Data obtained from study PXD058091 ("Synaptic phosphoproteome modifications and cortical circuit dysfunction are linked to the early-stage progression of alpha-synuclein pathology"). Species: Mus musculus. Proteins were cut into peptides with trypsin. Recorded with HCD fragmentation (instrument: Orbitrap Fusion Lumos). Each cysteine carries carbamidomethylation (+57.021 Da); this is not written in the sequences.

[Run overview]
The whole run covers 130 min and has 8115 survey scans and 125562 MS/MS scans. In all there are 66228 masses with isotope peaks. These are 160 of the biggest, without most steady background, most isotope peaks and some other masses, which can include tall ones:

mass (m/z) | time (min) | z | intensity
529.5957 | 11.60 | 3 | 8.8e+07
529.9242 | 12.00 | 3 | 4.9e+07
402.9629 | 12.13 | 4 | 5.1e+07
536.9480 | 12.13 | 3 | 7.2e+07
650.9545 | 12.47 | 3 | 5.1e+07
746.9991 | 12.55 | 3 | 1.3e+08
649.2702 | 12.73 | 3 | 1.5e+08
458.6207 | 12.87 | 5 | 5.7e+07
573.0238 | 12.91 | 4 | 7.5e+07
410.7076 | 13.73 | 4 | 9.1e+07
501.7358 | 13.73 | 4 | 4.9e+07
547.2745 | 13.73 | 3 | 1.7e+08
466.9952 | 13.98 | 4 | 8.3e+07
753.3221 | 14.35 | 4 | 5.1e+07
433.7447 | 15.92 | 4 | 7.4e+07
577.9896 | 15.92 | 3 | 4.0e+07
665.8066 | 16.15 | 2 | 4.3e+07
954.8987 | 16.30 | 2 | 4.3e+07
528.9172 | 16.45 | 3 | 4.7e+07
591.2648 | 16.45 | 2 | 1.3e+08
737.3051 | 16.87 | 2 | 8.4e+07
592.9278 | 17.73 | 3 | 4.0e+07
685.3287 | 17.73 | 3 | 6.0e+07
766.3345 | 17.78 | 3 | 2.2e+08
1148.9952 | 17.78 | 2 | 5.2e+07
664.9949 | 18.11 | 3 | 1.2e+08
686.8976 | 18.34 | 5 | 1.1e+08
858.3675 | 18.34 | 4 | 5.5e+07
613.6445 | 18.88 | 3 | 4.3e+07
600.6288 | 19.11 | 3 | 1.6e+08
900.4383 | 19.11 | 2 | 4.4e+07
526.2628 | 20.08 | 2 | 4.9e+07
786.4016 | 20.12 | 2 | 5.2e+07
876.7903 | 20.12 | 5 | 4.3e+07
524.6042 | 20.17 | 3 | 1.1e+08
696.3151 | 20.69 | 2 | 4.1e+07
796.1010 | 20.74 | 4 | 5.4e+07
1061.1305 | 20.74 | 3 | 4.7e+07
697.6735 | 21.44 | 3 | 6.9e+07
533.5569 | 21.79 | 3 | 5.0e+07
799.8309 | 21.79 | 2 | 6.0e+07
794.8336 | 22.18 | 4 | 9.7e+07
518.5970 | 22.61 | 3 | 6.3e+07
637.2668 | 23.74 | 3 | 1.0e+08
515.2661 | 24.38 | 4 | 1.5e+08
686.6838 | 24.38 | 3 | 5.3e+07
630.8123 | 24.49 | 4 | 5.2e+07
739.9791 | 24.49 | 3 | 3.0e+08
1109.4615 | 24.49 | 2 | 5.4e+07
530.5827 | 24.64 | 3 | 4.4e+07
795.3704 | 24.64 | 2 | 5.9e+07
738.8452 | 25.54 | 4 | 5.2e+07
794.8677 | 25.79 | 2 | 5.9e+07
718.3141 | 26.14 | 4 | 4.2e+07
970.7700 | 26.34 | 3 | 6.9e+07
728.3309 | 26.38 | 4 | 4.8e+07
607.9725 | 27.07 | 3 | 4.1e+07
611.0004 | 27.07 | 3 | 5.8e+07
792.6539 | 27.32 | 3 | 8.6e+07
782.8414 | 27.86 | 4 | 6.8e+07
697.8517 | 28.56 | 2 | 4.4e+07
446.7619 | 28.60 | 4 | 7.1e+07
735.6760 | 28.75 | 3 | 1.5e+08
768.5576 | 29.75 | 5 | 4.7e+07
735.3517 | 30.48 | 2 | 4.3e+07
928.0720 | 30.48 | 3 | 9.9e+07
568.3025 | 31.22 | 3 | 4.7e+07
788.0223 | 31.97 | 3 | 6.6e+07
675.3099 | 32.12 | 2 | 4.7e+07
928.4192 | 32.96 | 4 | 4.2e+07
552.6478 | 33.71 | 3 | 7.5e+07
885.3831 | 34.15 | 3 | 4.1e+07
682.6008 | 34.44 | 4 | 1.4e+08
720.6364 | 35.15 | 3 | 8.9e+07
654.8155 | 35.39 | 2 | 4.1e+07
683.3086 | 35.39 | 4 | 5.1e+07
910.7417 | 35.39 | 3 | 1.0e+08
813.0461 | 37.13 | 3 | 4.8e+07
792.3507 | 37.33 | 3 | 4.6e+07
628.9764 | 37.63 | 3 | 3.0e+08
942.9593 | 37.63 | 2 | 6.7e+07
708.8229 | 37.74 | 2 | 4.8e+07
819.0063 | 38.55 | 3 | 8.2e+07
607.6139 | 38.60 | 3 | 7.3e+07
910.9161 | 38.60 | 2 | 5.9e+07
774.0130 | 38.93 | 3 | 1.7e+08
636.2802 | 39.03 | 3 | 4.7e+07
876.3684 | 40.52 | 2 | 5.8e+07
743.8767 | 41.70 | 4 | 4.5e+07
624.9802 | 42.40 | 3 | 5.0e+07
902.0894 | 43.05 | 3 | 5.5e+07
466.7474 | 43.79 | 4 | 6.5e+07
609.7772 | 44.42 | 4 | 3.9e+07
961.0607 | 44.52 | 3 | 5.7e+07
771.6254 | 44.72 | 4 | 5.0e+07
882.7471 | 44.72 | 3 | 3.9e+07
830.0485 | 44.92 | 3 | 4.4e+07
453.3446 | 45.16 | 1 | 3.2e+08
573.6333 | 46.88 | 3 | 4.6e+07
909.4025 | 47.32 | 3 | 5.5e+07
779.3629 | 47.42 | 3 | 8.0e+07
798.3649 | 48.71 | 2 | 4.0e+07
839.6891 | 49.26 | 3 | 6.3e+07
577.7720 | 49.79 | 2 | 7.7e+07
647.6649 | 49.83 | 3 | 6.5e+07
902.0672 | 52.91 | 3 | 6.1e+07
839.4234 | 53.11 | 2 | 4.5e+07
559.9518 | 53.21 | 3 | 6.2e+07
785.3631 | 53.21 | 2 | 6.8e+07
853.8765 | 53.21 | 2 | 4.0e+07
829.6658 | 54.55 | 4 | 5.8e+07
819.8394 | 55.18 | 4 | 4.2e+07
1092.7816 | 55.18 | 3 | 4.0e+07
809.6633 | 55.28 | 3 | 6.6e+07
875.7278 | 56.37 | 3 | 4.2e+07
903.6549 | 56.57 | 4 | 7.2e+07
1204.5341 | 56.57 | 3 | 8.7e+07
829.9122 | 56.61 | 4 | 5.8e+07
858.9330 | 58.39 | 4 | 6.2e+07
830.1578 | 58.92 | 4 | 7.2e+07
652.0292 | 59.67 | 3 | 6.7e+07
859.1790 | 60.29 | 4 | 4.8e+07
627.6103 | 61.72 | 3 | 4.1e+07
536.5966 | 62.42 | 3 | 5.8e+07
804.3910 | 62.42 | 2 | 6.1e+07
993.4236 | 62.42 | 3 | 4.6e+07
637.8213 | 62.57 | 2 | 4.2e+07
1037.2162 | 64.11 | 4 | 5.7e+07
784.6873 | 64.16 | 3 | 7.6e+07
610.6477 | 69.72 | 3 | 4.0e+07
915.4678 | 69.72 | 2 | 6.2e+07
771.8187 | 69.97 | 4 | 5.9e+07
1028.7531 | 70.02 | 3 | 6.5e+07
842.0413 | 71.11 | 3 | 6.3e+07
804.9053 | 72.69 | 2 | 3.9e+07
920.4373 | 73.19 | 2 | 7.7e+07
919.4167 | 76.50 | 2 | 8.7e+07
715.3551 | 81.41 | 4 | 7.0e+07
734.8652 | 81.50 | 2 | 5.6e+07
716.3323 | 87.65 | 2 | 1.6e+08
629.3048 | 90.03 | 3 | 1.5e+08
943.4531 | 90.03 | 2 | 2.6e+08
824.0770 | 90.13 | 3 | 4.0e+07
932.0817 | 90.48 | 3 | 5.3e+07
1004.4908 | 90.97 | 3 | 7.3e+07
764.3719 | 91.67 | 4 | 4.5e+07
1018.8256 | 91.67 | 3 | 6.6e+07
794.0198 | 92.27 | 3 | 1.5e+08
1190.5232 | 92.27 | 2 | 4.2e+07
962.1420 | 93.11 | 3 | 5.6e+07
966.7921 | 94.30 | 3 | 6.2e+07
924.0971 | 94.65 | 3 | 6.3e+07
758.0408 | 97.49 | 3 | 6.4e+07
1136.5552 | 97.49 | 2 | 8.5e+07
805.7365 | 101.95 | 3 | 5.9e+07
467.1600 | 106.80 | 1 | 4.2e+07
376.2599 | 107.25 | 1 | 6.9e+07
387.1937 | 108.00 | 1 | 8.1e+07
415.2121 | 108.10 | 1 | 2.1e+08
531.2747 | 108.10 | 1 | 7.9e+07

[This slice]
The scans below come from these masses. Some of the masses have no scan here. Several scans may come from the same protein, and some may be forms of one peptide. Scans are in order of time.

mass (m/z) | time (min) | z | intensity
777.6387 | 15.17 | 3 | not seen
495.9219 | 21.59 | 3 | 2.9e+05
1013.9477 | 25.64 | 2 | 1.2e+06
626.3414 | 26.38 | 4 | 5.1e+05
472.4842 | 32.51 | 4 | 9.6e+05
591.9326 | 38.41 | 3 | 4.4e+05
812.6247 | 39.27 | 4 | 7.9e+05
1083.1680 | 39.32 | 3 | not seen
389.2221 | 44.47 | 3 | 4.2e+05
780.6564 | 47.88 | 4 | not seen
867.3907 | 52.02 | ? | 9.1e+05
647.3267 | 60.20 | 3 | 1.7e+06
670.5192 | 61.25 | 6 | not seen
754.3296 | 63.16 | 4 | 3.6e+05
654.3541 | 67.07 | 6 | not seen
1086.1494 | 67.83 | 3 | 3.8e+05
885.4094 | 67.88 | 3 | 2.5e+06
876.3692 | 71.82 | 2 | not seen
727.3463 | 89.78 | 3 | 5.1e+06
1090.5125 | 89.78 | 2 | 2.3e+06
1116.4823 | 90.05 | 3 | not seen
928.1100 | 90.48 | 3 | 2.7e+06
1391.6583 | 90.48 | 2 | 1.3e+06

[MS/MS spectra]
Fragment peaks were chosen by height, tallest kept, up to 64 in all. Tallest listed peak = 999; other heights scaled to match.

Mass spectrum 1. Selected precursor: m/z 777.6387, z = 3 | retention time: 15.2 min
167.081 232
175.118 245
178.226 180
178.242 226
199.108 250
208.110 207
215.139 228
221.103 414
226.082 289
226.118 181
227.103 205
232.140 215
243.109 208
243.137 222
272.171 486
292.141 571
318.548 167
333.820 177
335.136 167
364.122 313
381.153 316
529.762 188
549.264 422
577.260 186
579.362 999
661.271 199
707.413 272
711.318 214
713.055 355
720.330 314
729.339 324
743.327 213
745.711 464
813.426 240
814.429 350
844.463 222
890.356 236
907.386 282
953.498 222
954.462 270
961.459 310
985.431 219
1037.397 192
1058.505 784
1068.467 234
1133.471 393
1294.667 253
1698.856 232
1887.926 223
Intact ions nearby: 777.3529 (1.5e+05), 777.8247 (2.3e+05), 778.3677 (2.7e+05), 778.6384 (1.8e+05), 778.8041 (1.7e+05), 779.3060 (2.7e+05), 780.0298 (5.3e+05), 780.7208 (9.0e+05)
Putative peptide: LEEQDSGGSNT(ph)PEQDDTSEGR
Confidence: 55%
Alternative assignments: LEEQDS(ph)GGSNTPEQDDTSEGR, probability 20%; LEEQDSGGS(ph)NTPEQDDTSEGR, probability 15%
The peaks do not settle the modification site.
Source protein: Microtubule-associated serine/threonine-protein kinase 1 (Mast1, Q9R1L5)
Explained peaks, taking the likeliest candidate:
- y1, 175.118
- a2, 215.139
- y2, 232.140
- b2, 243.137
- y7-H2O++, 381.153
- y5, 549.264
- y8-NH3, 890.356
- y8, 907.386
- y10, 1133.471

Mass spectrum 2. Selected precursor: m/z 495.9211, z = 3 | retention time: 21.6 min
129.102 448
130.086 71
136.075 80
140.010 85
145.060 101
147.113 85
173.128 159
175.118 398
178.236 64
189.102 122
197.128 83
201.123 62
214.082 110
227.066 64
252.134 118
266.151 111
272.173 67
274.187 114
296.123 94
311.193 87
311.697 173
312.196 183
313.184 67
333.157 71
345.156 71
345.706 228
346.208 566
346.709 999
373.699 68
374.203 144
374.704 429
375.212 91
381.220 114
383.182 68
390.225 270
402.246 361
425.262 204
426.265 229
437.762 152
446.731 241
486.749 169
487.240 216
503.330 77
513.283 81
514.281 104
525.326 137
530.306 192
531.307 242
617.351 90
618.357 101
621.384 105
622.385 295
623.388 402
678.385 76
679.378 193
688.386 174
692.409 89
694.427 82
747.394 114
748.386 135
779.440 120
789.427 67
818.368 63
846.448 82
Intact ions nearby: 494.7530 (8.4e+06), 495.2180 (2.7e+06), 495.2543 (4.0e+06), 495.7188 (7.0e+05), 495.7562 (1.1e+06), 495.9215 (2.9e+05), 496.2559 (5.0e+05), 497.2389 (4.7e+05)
Putative peptide: none found

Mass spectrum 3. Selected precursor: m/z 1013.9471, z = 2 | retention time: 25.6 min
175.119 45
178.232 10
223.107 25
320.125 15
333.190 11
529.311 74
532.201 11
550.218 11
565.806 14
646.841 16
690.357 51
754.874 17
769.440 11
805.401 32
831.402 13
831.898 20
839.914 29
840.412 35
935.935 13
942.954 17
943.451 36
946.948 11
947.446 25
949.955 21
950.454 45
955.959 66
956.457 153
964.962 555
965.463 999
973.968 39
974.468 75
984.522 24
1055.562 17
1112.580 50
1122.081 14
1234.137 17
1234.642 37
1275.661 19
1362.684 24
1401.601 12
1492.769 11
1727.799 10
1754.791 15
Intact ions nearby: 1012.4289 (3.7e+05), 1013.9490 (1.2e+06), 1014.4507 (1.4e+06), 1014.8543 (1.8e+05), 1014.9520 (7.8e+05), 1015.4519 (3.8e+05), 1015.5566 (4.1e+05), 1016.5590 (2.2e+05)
Putative peptide: no reliable match

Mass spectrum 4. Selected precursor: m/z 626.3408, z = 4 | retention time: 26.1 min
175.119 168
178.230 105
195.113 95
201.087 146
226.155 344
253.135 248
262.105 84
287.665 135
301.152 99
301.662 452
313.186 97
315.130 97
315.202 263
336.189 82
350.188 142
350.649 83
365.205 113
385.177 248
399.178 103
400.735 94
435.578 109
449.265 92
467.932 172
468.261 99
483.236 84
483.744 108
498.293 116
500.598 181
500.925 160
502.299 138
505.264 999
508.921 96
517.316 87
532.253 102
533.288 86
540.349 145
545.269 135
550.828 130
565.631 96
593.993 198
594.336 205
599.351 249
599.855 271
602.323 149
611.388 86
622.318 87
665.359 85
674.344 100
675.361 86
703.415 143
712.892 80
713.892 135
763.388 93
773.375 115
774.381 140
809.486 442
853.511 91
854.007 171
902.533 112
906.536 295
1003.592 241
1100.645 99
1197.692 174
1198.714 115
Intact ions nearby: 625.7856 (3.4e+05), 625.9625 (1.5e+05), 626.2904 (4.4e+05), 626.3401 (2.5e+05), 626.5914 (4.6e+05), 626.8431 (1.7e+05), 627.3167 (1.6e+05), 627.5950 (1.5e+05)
Putative peptide: RAHGT(ph)PPPVSPKPPPPPTAPKPAK
Confidence: 99%
Source protein: Caskin-1 (Caskin1, Q6P9K8)
Explained peaks:
- PP internal, 195.113
- PK internal, 226.155
- b5-H3PO4++, 253.135
- b6-H3PO4++, 301.662
- SPK internal, 313.186
- y3, 315.202
- b7-H3PO4++, 350.188
- b6++, 350.649
- b3, 365.205
- b7++, 399.178
- y10++, 502.299
- b5-H3PO4, 505.264
- PKPPP internal, 517.316
- y5, 540.349
- y11++, 550.828
- y12++, 599.351
- y12++ 13C, 599.855
- b6-H3PO4, 602.323
- y6, 611.388
- y14-NH3++, 703.415
- y8, 809.486
- y17++, 853.511
- y17++ 13C, 854.007
- y9, 906.536
- y10, 1003.592
- y11, 1100.645
- y12, 1197.692

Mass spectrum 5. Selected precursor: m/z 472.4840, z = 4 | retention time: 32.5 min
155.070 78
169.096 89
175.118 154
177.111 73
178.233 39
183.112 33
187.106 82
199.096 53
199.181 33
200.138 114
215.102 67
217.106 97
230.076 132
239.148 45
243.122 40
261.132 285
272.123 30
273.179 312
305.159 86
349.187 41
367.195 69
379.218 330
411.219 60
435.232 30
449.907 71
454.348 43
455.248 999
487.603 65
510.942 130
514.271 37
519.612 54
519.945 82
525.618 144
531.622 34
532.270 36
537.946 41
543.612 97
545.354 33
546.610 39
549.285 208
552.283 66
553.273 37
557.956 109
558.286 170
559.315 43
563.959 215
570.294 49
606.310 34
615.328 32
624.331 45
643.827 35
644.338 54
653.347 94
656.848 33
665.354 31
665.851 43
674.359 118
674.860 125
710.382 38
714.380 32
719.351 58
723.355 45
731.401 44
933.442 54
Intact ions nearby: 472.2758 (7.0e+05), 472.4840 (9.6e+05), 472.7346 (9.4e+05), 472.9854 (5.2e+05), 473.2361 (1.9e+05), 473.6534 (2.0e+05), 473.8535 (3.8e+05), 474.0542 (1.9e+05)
Putative peptide: VDNLTYRTS(ph)PDTLRR
Confidence: 70%
Alternative assignments: VDNLT(ph)YRTSPDTLRR, probability 10%; VDNLTYRT(ph)SPDTLRR, probability 5%
The peaks do not settle the modification site.
Source protein: Serine/arginine-rich splicing factor 2 (Srsf2, Q62093)
Explained peaks, taking the likeliest candidate:
- y1, 175.118
- a2, 187.106
- b2, 215.102
- y4++, 273.179
- y6++, 379.218
- y4, 545.354
- y13+++, 558.286
- y11-H3PO4++, 674.359
- y11-H3PO4++ 13C, 674.860
- y11++, 723.355

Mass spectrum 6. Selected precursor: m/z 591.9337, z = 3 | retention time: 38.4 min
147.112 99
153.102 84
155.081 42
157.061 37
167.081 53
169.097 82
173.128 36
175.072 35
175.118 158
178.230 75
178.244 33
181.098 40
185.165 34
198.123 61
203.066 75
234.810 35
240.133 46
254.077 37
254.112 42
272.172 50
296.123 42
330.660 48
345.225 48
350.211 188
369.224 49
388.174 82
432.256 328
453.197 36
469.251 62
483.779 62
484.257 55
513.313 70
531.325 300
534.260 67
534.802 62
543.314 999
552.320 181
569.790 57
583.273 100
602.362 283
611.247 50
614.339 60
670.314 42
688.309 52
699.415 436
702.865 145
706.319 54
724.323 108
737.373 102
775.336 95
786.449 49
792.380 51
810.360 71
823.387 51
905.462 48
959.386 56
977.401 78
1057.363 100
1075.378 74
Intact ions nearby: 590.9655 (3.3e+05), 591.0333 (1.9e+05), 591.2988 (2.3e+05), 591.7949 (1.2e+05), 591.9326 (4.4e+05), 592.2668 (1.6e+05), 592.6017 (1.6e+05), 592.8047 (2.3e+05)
Putative peptide: DSS(ph)PSRDYSPAVSGLR
Confidence: 98%
Source protein: Microtubule-associated serine/threonine-protein kinase 1 (Mast1, Q9R1L5)
Explained peaks:
- PA internal, 169.097
- a2, 175.072
- y1, 175.118
- b2, 203.066
- y3, 345.225
- y7++, 350.211
- y4, 432.256
- y5-H2O, 513.313
- y5, 531.325
- y6, 602.362
- y7, 699.415
- y13++, 702.865
- PSRDYS internal, 706.319
- y14-H3PO4++, 737.373
- y8, 786.449
- b9-H3PO4, 977.401
- b9-H2O, 1057.363
- b9, 1075.378

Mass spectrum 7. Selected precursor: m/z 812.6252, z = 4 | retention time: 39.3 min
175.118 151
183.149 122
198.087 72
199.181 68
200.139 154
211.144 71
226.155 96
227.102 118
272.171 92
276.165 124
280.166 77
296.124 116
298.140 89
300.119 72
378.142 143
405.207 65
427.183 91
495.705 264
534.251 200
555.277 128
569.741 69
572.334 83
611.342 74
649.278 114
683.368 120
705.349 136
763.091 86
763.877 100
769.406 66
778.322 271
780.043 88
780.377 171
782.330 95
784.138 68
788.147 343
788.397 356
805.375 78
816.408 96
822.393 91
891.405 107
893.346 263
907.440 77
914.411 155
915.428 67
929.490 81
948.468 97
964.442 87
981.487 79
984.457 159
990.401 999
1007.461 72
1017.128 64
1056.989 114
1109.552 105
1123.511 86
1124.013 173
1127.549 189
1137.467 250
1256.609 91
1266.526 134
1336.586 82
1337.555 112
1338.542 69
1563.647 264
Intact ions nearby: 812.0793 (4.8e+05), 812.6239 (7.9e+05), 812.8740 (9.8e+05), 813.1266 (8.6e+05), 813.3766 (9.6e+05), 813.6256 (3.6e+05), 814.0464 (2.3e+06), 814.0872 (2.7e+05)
Putative peptide: AKPLS(ph)PEAQPKEEAKPEAEFPDEDEETR
Confidence: 99%
Source protein: RNA-binding protein 33 (Rbm33, Q9CXK9)
Explained peaks:
- y1, 175.118
- PL-CO internal, 183.149
- b2, 200.139
- PL internal, 211.144
- KP internal, 226.155
- PE internal, 227.102
- y2, 276.165
- b3-NH3, 280.166
- PEA internal, 298.140
- PLS(ph) internal, 378.142
- y3, 405.207
- PEAE internal, 427.183
- y8++, 495.705
- y4, 534.251
- PKEEA internal, 555.277
- y5, 649.278
- PKEEAK internal, 683.368
- y6, 778.322
- y13++, 782.330
- y7, 893.346
- b9-H2O, 984.457
- y8, 990.401
- y19++, 1123.511
- y19++ 13C, 1124.013
- y9, 1137.467
- y10, 1266.526
- y11, 1337.555
- y13, 1563.647

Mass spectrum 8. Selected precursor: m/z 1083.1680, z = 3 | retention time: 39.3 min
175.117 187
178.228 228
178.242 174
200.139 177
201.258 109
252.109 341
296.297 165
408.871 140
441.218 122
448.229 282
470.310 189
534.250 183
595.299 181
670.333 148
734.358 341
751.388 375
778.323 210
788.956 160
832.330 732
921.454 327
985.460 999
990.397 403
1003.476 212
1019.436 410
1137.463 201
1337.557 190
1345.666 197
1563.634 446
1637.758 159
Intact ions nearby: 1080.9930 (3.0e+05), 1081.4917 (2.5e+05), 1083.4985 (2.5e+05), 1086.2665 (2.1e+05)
The same neutral mass as scan 7, in a different charge state and at about the same time. Recurring here: that scan's b2, y1, y4, y6, y8, y9, y11 and y13.
Putative peptide: AKPLS(ph)PEAQPKEEAKPEAEFPDEDEETR
Confidence: 90%
Source protein: RNA-binding protein 33 (Rbm33, Q9CXK9)
Explained peaks:
- y1, 175.117
- b2, 200.139
- y4, 534.250
- b13-H2O++, 734.358
- y6, 778.323
- y8, 990.397
- y9, 1137.463
- y11, 1337.557
- y13, 1563.634

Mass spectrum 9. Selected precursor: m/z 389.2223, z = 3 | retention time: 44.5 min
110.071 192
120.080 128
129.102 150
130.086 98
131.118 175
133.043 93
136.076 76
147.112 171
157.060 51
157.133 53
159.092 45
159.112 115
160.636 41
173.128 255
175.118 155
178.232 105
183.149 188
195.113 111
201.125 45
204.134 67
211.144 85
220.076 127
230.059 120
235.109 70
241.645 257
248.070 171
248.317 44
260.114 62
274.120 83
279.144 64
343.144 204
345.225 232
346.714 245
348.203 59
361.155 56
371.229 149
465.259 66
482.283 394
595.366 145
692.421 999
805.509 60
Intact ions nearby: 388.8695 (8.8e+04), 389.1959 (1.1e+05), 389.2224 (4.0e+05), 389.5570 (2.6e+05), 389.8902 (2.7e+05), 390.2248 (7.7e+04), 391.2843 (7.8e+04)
Putative peptide: LCSIPIHGIR
Confidence: 99%
Source protein: Inositol monophosphatase 1 (Impa1, O55023)
Explained peaks:
- imm H, 110.071
- imm C(cam), 133.043
- SI-CO internal, 173.128
- y1, 175.118
- IP-CO internal, 183.149
- SI internal, 201.125
- IP internal, 211.144
- CS-CO internal, 220.076
- CS-H2O internal, 230.059
- y4++, 241.645
- CS internal, 248.070
- b2, 274.120
- b3-H2O, 343.144
- y3, 345.225
- y6++, 346.714
- PIH internal, 348.203
- b3, 361.155
- y4-NH3, 465.259
- y4, 482.283
- y5, 595.366
- y6, 692.421
- y7, 805.509

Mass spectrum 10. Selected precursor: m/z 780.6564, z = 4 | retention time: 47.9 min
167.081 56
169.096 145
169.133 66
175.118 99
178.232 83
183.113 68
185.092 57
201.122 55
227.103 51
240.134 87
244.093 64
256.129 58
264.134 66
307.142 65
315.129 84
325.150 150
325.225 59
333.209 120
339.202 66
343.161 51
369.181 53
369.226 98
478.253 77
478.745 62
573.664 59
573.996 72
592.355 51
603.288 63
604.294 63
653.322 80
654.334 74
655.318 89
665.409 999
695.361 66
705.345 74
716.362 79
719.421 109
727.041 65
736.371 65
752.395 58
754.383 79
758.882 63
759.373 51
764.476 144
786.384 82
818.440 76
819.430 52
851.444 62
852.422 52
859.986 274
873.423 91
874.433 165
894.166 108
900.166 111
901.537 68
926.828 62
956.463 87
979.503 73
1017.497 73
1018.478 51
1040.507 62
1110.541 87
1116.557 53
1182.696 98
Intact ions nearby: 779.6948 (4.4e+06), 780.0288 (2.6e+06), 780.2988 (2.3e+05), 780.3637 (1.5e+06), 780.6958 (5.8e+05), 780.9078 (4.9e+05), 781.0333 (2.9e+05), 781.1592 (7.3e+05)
Putative peptide: PASSPPSQSAS(ph)PVKPPSPGTPALHVPAKPPR
Confidence: 50%
Alternative assignments: PASSPPSQS(ph)ASPVKPPSPGTPALHVPAKPPR, probability 15%; PASSPPS(ph)QSASPVKPPSPGTPALHVPAKPPR, probability 15%; PASS(ph)PPSQSASPVKPPSPGTPALHVPAKPPR, probability 5%; something unlisted, probability 15%
The peaks do not settle the modification site.
Source protein: Caskin-1 (Caskin1, Q6P9K8)
Explained peaks, taking the likeliest candidate:
- SP-H2O internal, 167.081
- b2, 169.096
- y1, 175.118
- SP internal, 185.092
- b3, 256.129
- b4-H2O, 325.150
- PVK internal, 325.225
- y6++, 333.209
- b4, 343.161
- y3, 369.226
- y17+++, 573.664
- y17+++ 13C, 573.996
- y6, 665.409
- y14++, 719.421
- y7, 764.476
- y17++, 859.986
- y8, 901.537
- y11, 1182.696

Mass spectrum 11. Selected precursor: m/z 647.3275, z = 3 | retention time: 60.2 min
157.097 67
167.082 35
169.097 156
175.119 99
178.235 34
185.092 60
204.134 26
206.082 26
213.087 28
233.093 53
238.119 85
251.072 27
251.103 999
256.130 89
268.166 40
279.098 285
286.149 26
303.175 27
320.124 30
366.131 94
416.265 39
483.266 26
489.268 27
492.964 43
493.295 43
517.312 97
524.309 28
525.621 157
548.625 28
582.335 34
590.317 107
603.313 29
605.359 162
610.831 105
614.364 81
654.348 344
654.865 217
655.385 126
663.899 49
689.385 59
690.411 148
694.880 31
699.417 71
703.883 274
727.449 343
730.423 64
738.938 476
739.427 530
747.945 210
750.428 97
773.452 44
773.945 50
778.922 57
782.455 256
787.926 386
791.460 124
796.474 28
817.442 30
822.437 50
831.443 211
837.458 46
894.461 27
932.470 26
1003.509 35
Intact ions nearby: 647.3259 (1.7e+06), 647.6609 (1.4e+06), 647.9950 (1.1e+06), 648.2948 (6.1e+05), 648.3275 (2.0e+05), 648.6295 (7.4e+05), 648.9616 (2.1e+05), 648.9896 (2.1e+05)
Putative peptide: DYSPAVSGLRS(ph)PITIQR
Confidence: 98%
Source protein: Microtubule-associated serine/threonine-protein kinase 1 (Mast1, Q9R1L5)
Explained peaks:
- SP-CO internal, 157.097
- SP-H2O internal, 167.082
- PA internal, 169.097
- y1, 175.119
- SP internal, 185.092
- SPA-H2O internal, 238.119
- a2, 251.103
- SPA internal, 256.130
- PAV internal, 268.166
- b2, 279.098
- y2-NH3, 286.149
- y2, 303.175
- b3, 366.131
- y3, 416.265
- y4, 517.312
- y14+++, 525.621
- y11-H3PO4++, 605.359
- y10++, 610.831
- y11++, 654.348
- y13-H3PO4++, 690.411
- y12-H2O++, 694.880
- y12++, 703.883
- y6, 727.449
- y14-H3PO4++, 738.938
- y14-H2O++, 778.922
- y15-H3PO4++, 782.455
- y14++, 787.926
- y7-H3PO4, 796.474
- y15-H2O++, 822.437
- y15++, 831.443
Likely also present: MTDSFTEQADQVTADVGK (3+, m/z 648.29): y2 204.134, y5 489.268, y6 590.317, y7 689.385, y8 817.442, y9 932.470, y10 1003.509

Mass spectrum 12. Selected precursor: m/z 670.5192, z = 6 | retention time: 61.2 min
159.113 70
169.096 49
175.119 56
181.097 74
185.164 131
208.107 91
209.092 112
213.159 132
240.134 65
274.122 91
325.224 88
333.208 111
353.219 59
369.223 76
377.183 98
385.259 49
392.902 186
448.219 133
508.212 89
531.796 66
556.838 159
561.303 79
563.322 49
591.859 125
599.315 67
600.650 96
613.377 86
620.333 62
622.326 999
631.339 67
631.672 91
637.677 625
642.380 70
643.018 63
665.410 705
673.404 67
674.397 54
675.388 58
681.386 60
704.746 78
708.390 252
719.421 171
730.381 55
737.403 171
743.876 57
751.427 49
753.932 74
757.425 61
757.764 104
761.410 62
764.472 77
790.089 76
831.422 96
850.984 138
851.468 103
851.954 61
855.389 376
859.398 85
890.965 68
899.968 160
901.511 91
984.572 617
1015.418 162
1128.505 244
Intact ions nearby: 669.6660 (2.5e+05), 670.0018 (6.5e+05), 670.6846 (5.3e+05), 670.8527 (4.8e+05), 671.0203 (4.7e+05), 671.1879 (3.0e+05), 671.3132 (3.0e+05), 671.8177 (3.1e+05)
Putative peptide: QPPAALIKPASS(ph)PPSQSASPVKPPS(ph)PGTPALHVPAKPPR
Confidence: 50%
Alternative assignments: QPPAALIKPASSPPSQSAS(ph)PVKPPS(ph)PGTPALHVPAKPPR, probability 20%; QPPAALIKPAS(ph)SPPSQSASPVKPPS(ph)PGTPALHVPAKPPR, probability 10%; something unlisted, probability 20%
The peaks do not settle the modification site.
Source protein: Caskin-1 (Caskin1, Q6P9K8), if the peptide is right
Explained peaks, taking the likeliest candidate:
- y1, 175.119
- b2-H2O, 208.107
- b2-NH3, 209.092
- PAA internal, 240.134
- PVK internal, 325.224
- y6++, 333.208
- PAAL internal, 353.219
- y3, 369.223
- b4-NH3, 377.183
- b5-NH3, 448.219
- b6-NH3, 561.303
- y11++, 591.859
- y12++, 642.380
- y18+++, 643.018
- y6, 665.410
- b7-H2O, 673.404
- y20+++, 708.390
- y14++, 719.421
- y21+++, 737.403
- y15-H3PO4++, 753.932
- y7, 764.472
- y23+++, 790.089
- y17-H3PO4++, 850.984
- y17-H2O++, 890.965
- y17++, 899.968

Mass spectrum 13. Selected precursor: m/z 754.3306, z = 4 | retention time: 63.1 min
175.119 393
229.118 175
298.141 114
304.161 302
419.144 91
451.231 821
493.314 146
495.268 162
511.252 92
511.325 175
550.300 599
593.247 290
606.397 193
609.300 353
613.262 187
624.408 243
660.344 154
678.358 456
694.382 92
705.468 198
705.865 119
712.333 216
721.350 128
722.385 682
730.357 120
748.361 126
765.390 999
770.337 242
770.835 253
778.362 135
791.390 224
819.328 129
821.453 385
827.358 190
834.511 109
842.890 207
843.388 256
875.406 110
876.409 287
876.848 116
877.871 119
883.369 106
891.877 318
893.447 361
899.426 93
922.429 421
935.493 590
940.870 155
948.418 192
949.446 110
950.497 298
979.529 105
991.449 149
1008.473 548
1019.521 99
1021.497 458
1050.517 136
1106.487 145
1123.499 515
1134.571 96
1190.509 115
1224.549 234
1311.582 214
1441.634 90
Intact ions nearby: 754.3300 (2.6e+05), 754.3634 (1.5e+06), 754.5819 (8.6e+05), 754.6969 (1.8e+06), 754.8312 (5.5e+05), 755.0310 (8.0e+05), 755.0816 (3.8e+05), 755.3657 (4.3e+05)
Putative peptide: SRSLS(ph)PGRS(ph)PSSYDNEIVMMNHVYK
Confidence: 25%
Alternative assignments: S(ph)RSLS(ph)PGRSPSSYDNEIVMMNHVYK, probability 20%; SRSLS(ph)PGRSPSS(ph)YDNEIVMMNHVYK, probability 5%; SRS(ph)LS(ph)PGRSPSSYDNEIVMMNHVYK, probability 5%; something unlisted, probability 45%
The peaks do not settle the modification site.
Source protein: Microtubule-associated serine/threonine-protein kinase 1 (Mast1, Q9R1L5), if the peptide is right
Explained peaks, taking the likeliest candidate:
- y8++, 511.252
- b10++, 593.247
- y5, 660.344
- b14-H3PO4++, 770.337
- b14-H3PO4++ 13C, 770.835
- y6, 791.390
- b14++, 819.328
- b15-H3PO4++, 827.358
- b16-H3PO4++, 891.877
- y7, 922.429
- b16++, 940.870
- b17-H3PO4++, 948.418
- y8, 1021.497
- y9, 1134.571

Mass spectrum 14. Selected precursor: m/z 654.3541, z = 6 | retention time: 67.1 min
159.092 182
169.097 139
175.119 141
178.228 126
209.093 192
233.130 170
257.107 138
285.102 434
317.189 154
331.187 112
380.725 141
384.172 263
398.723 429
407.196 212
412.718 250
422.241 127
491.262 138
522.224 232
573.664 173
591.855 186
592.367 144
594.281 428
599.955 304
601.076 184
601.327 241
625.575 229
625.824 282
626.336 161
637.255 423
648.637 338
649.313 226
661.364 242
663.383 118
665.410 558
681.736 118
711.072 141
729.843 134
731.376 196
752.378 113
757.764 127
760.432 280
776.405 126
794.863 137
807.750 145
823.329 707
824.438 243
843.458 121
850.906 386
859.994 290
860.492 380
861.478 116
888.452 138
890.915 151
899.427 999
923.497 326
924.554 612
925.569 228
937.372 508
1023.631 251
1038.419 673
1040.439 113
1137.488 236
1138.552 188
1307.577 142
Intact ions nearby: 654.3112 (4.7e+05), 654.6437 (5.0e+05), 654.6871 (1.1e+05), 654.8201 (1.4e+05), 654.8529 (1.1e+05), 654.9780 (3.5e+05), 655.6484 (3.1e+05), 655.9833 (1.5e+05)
Putative peptide: (pyro)-QPPAALIKPASS(ph)PPSQSASPVKPPSPGTPALHVPAKPPR
Confidence: 35%
Alternative assignments: (pyro)-QPPAALIKPAS(ph)SPPSQSASPVKPPSPGTPALHVPAKPPR, probability 10%; (pyro)-QPPAALIKPASSPPSQSAS(ph)PVKPPSPGTPALHVPAKPPR, probability 5%; something unlisted, probability 50%
The peaks do not settle the modification site.
Source protein: Caskin-1 (Caskin1, Q6P9K8), if the peptide is right
Explained peaks, taking the likeliest candidate:
- y1, 175.119
- b2, 209.093
- y17+++, 573.664
- y11++, 591.855
- y6, 665.410
- y20+++, 681.736
- y17++, 859.994
- y17++ 13C, 860.492

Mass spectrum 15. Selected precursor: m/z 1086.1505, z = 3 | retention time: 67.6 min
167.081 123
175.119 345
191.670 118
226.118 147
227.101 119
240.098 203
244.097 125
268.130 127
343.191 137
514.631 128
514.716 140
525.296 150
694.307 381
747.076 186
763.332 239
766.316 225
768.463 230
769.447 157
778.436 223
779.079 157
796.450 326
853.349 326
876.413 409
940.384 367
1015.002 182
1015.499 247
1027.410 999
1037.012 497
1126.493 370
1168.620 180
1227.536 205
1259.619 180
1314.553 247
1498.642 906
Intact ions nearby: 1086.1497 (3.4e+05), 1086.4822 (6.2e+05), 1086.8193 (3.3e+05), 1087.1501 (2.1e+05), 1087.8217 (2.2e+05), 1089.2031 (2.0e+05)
Putative peptide: RWS(ph)LASLPSSGYGTNTPSSTVSSSCSSQER
Confidence: 90%
Source protein: Microtubule-associated serine/threonine-protein kinase 1 (Mast1, Q9R1L5)
Explained peaks:
- y1, 175.119
- b2, 343.191
- b4-H3PO4, 525.296
- b5, 694.307
- b6-H2O, 763.332
- y6, 766.316
- b7-H3PO4, 796.450
- y7, 853.349
- b7-H2O, 876.413
- y8, 940.384
- y9, 1027.410
- y10, 1126.493
- y11, 1227.536
- y12, 1314.553
- y14, 1498.642

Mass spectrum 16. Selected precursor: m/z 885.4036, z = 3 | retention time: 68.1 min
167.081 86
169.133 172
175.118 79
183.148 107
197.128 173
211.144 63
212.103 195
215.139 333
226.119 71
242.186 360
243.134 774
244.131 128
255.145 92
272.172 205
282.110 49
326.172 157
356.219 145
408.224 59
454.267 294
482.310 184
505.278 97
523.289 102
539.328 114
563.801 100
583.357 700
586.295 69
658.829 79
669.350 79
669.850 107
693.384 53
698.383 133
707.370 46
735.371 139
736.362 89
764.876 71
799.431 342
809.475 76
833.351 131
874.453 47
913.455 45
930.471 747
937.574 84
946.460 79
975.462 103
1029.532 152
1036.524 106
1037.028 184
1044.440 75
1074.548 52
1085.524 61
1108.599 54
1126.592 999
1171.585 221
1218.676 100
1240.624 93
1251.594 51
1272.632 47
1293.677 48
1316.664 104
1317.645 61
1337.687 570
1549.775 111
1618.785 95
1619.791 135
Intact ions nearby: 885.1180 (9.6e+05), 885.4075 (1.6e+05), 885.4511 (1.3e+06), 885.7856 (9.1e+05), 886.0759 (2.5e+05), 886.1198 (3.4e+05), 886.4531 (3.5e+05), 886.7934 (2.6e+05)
Putative peptide: ELLNSLGGESSGGT(ph)TPVGSFHTEAAR
Confidence: 25%
Alternative assignments: ELLNS(ph)LGGESSGGTTPVGSFHTEAAR, probability 25%; ELLNSLGGESS(ph)GGTTPVGSFHTEAAR, probability 15%; ELLNSLGGES(ph)SGGTTPVGSFHTEAAR, probability 15%; something unlisted, probability 20%
The peaks do not settle the modification site.
Source protein: Rho guanine nucleotide exchange factor 11 (Arhgef11, Q68FM7), if the peptide is right
Explained peaks, taking the likeliest candidate:
- y1, 175.118
- a2, 215.139
- b2, 243.134
- b3, 356.219
- y11++, 586.295
- b9, 913.455
- y9, 975.462
- y11, 1171.585
- y12, 1272.632

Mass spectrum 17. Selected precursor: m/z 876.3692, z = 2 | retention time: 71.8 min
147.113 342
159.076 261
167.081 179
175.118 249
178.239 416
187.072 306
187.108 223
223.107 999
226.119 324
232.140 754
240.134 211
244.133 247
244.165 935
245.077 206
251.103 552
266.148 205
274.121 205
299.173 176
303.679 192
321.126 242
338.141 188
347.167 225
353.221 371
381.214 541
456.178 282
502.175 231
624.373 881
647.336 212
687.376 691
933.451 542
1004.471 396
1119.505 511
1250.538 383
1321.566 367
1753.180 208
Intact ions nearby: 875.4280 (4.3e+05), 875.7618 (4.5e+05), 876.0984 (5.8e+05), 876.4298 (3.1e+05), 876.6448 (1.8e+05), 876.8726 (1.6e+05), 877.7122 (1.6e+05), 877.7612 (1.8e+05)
Putative peptide: DAEDAMDAMDGAVLDGR
Confidence: 99%
Source protein: Serine/arginine-rich splicing factor 2 (Srsf2, Q62093)
Explained peaks:
- a2, 159.076
- y1, 175.118
- b2, 187.072
- y2, 232.140
- y3, 347.167
- b5, 502.175
- y7, 687.376
- y9, 933.451
- y10, 1004.471
- y11, 1119.505
- y12, 1250.538
- y13, 1321.566

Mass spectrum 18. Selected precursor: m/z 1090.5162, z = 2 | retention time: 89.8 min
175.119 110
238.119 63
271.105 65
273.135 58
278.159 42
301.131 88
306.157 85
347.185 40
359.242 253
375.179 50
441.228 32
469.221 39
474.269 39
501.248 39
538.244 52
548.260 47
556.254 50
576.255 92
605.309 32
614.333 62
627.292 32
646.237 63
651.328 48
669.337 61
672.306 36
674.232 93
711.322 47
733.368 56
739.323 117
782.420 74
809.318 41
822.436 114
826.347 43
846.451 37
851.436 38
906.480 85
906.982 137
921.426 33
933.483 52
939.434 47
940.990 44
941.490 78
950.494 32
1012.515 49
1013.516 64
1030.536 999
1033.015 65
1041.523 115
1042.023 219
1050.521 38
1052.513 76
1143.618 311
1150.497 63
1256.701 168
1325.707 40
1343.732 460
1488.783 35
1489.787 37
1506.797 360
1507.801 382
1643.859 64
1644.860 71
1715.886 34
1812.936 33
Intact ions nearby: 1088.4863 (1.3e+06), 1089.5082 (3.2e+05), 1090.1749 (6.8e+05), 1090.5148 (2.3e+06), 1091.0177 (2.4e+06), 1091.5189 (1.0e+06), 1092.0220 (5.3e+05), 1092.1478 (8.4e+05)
Putative peptide: SNS(ph)PAHYSLLPSLQMDALR
Confidence: 85%
Alternative assignments: S(ph)NSPAHYSLLPSLQMDALR, probability 15%
The peaks do not settle the modification site.
Source protein: Connector enhancer of kinase suppressor of ras 2 (Cnksr2, Q80YA9)
Explained peaks, taking the likeliest candidate:
- y1, 175.119
- b3-H3PO4, 271.105
- HY-CO internal, 273.135
- HY internal, 301.131
- PAH internal, 306.157
- y3, 359.242
- PAHY internal, 469.221
- y4, 474.269
- HYSL internal, 501.248
- PAHYS internal, 556.254
- b6-H3PO4, 576.255
- y5, 605.309
- a6, 646.237
- PAHYSL internal, 669.337
- PSLQMD internal, 672.306
- b6, 674.232
- y6, 733.368
- b7-H3PO4, 739.323
- y14++, 822.436
- b8-H3PO4, 826.347
- y7, 846.451
- y16++, 906.480
- y16++ 13C, 906.982
- y8, 933.483
- b9-H3PO4, 939.434
- y17-H3PO4++, 940.990
- y17-H3PO4++ 13C, 941.490
- y9-H2O, 1012.515
- y9-NH3, 1013.516
- y9, 1030.536
- precursor-H3PO4++, 1041.523
- precursor-H3PO4++ 13C, 1042.023
- b10-H3PO4, 1052.513
- y10, 1143.618
- b10, 1150.497
- y11, 1256.701
- y12, 1343.732
- y13-H2O, 1488.783
- y13-NH3, 1489.787
- y13, 1506.797
- y13 13C, 1507.801
- y14, 1643.859
- y14 13C, 1644.860

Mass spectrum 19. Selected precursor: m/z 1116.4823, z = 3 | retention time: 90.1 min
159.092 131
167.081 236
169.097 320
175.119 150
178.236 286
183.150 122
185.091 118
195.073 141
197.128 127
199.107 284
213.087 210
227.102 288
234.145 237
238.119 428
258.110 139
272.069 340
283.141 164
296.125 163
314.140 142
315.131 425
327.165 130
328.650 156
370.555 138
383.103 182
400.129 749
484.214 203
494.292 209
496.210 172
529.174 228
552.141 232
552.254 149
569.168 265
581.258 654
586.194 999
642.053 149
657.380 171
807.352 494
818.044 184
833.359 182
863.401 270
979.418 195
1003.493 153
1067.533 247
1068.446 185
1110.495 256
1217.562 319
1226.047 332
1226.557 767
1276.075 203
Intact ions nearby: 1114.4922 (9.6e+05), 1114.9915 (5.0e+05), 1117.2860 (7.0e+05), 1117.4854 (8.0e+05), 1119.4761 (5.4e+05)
Putative peptide: no reliable match

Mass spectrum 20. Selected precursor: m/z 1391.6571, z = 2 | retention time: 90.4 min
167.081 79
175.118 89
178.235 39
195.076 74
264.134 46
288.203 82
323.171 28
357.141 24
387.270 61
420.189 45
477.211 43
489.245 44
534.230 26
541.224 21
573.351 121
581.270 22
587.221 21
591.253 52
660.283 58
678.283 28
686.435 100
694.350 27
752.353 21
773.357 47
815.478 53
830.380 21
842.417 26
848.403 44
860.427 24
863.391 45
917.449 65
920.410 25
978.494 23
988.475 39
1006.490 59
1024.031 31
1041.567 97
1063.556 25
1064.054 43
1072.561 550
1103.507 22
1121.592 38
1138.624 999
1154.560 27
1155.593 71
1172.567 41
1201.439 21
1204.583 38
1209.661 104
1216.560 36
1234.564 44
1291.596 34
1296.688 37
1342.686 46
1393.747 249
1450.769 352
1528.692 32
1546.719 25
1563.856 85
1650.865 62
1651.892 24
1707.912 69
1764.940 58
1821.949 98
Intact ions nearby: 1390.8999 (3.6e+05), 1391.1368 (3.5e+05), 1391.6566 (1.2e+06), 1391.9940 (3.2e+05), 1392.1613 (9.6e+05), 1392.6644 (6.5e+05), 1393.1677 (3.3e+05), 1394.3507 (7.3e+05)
Putative peptide: TGSEPS(ph)PPQGGGSLGPSAPPEEIWVLR
Confidence: 98%
Source protein: Caskin-1 (Caskin1, Q6P9K8)
Explained peaks:
- y1, 175.118
- y2, 288.203
- PPQ internal, 323.171
- b4-H2O, 357.141
- y3, 387.270
- b6-H3PO4, 541.224
- y4, 573.351
- PS(ph)PPQ internal, 587.221
- y5, 686.435
- y6, 815.478
- b9-H3PO4, 863.391
- b10-H3PO4, 920.410
- y20++, 1024.031
- y8, 1041.567
- y21-H2O++, 1063.556
- y21-NH3++, 1064.054
- y21++, 1072.561
- y9-NH3, 1121.592
- y9, 1138.624
- y23-H3PO4++, 1155.593
- b13-H2O, 1201.439
- y23++, 1204.583
- y10, 1209.661
- b14-H3PO4, 1234.564
- b15-H3PO4, 1291.596
- y11, 1296.688
- y12, 1393.747
- y13, 1450.769
- b18-H3PO4, 1546.719
- y14, 1563.856
- y16, 1707.912
- y17, 1764.940
- y18, 1821.949

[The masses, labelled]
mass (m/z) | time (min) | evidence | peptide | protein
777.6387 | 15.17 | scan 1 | LEEQDSGGSNT(ph)PEQDDTSEGR (site uncertain) | Mast1
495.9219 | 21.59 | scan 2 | unassigned | -
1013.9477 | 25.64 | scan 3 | unassigned | -
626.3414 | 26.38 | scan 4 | RAHGT(ph)PPPVSPKPPPPPTAPKPAK | Caskin1
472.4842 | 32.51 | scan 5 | VDNLTYRTS(ph)PDTLRR (site uncertain) | Srsf2
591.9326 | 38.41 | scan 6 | DSS(ph)PSRDYSPAVSGLR | Mast1
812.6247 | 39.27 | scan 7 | AKPLS(ph)PEAQPKEEAKPEAEFPDEDEETR | Rbm33
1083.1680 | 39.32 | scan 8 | AKPLS(ph)PEAQPKEEAKPEAEFPDEDEETR | Rbm33
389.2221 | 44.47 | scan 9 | LCSIPIHGIR | Impa1
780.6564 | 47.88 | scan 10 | PASSPPSQSAS(ph)PVKPPSPGTPALHVPAKPPR (site uncertain) | Caskin1
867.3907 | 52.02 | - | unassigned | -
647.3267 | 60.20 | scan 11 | DYSPAVSGLRS(ph)PITIQR | Mast1
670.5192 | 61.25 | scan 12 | QPPAALIKPASS(ph)PPSQSASPVKPPS(ph)PGTPALHVPAKPPR (only a guess) | Caskin1, if the peptide is right
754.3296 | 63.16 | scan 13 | SRSLS(ph)PGRS(ph)PSSYDNEIVMMNHVYK (only a guess) | Mast1, if the peptide is right
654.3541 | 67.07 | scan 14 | (pyro)-QPPAALIKPASS(ph)PPSQSASPVKPPSPGTPALHVPAKPPR (only a guess) | Caskin1, if the peptide is right
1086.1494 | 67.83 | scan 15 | RWS(ph)LASLPSSGYGTNTPSSTVSSSCSSQER | Mast1
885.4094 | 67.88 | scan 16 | ELLNSLGGESSGGT(ph)TPVGSFHTEAAR (only a guess) | Arhgef11, if the peptide is right
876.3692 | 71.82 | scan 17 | DAEDAMDAMDGAVLDGR | Srsf2
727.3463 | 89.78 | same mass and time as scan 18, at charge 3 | SNS(ph)PAHYSLLPSLQMDALR (site uncertain) | Cnksr2
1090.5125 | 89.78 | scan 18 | SNS(ph)PAHYSLLPSLQMDALR (site uncertain) | Cnksr2
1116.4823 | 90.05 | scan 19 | unassigned | -
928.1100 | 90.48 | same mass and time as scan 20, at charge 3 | TGSEPS(ph)PPQGGGSLGPSAPPEEIWVLR | Caskin1
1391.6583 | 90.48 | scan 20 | TGSEPS(ph)PPQGGGSLGPSAPPEEIWVLR | Caskin1

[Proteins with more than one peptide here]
- Scans 1, 6, 11 and 15: 4 peptides of Microtubule-associated serine/threonine-protein kinase 1 (Mast1, Q9R1L5). These scans cover residues 88-117, 341-361 and 952-974 of its 1570 residues. Scan 13 may belong here too.
- Scans 4, 10 and 20: 3 peptides of Caskin-1 (Caskin1, Q6P9K8). These scans cover residues 353-379, 1264-1287 and 1316-1346 of its 1431 residues. Scans 12 and 14 may belong here too.
- Scans 5 and 17: 2 peptides of Serine/arginine-rich splicing factor 2 (Srsf2, Q62093). These scans cover residues 18-32 and 67-83 of its 221 residues.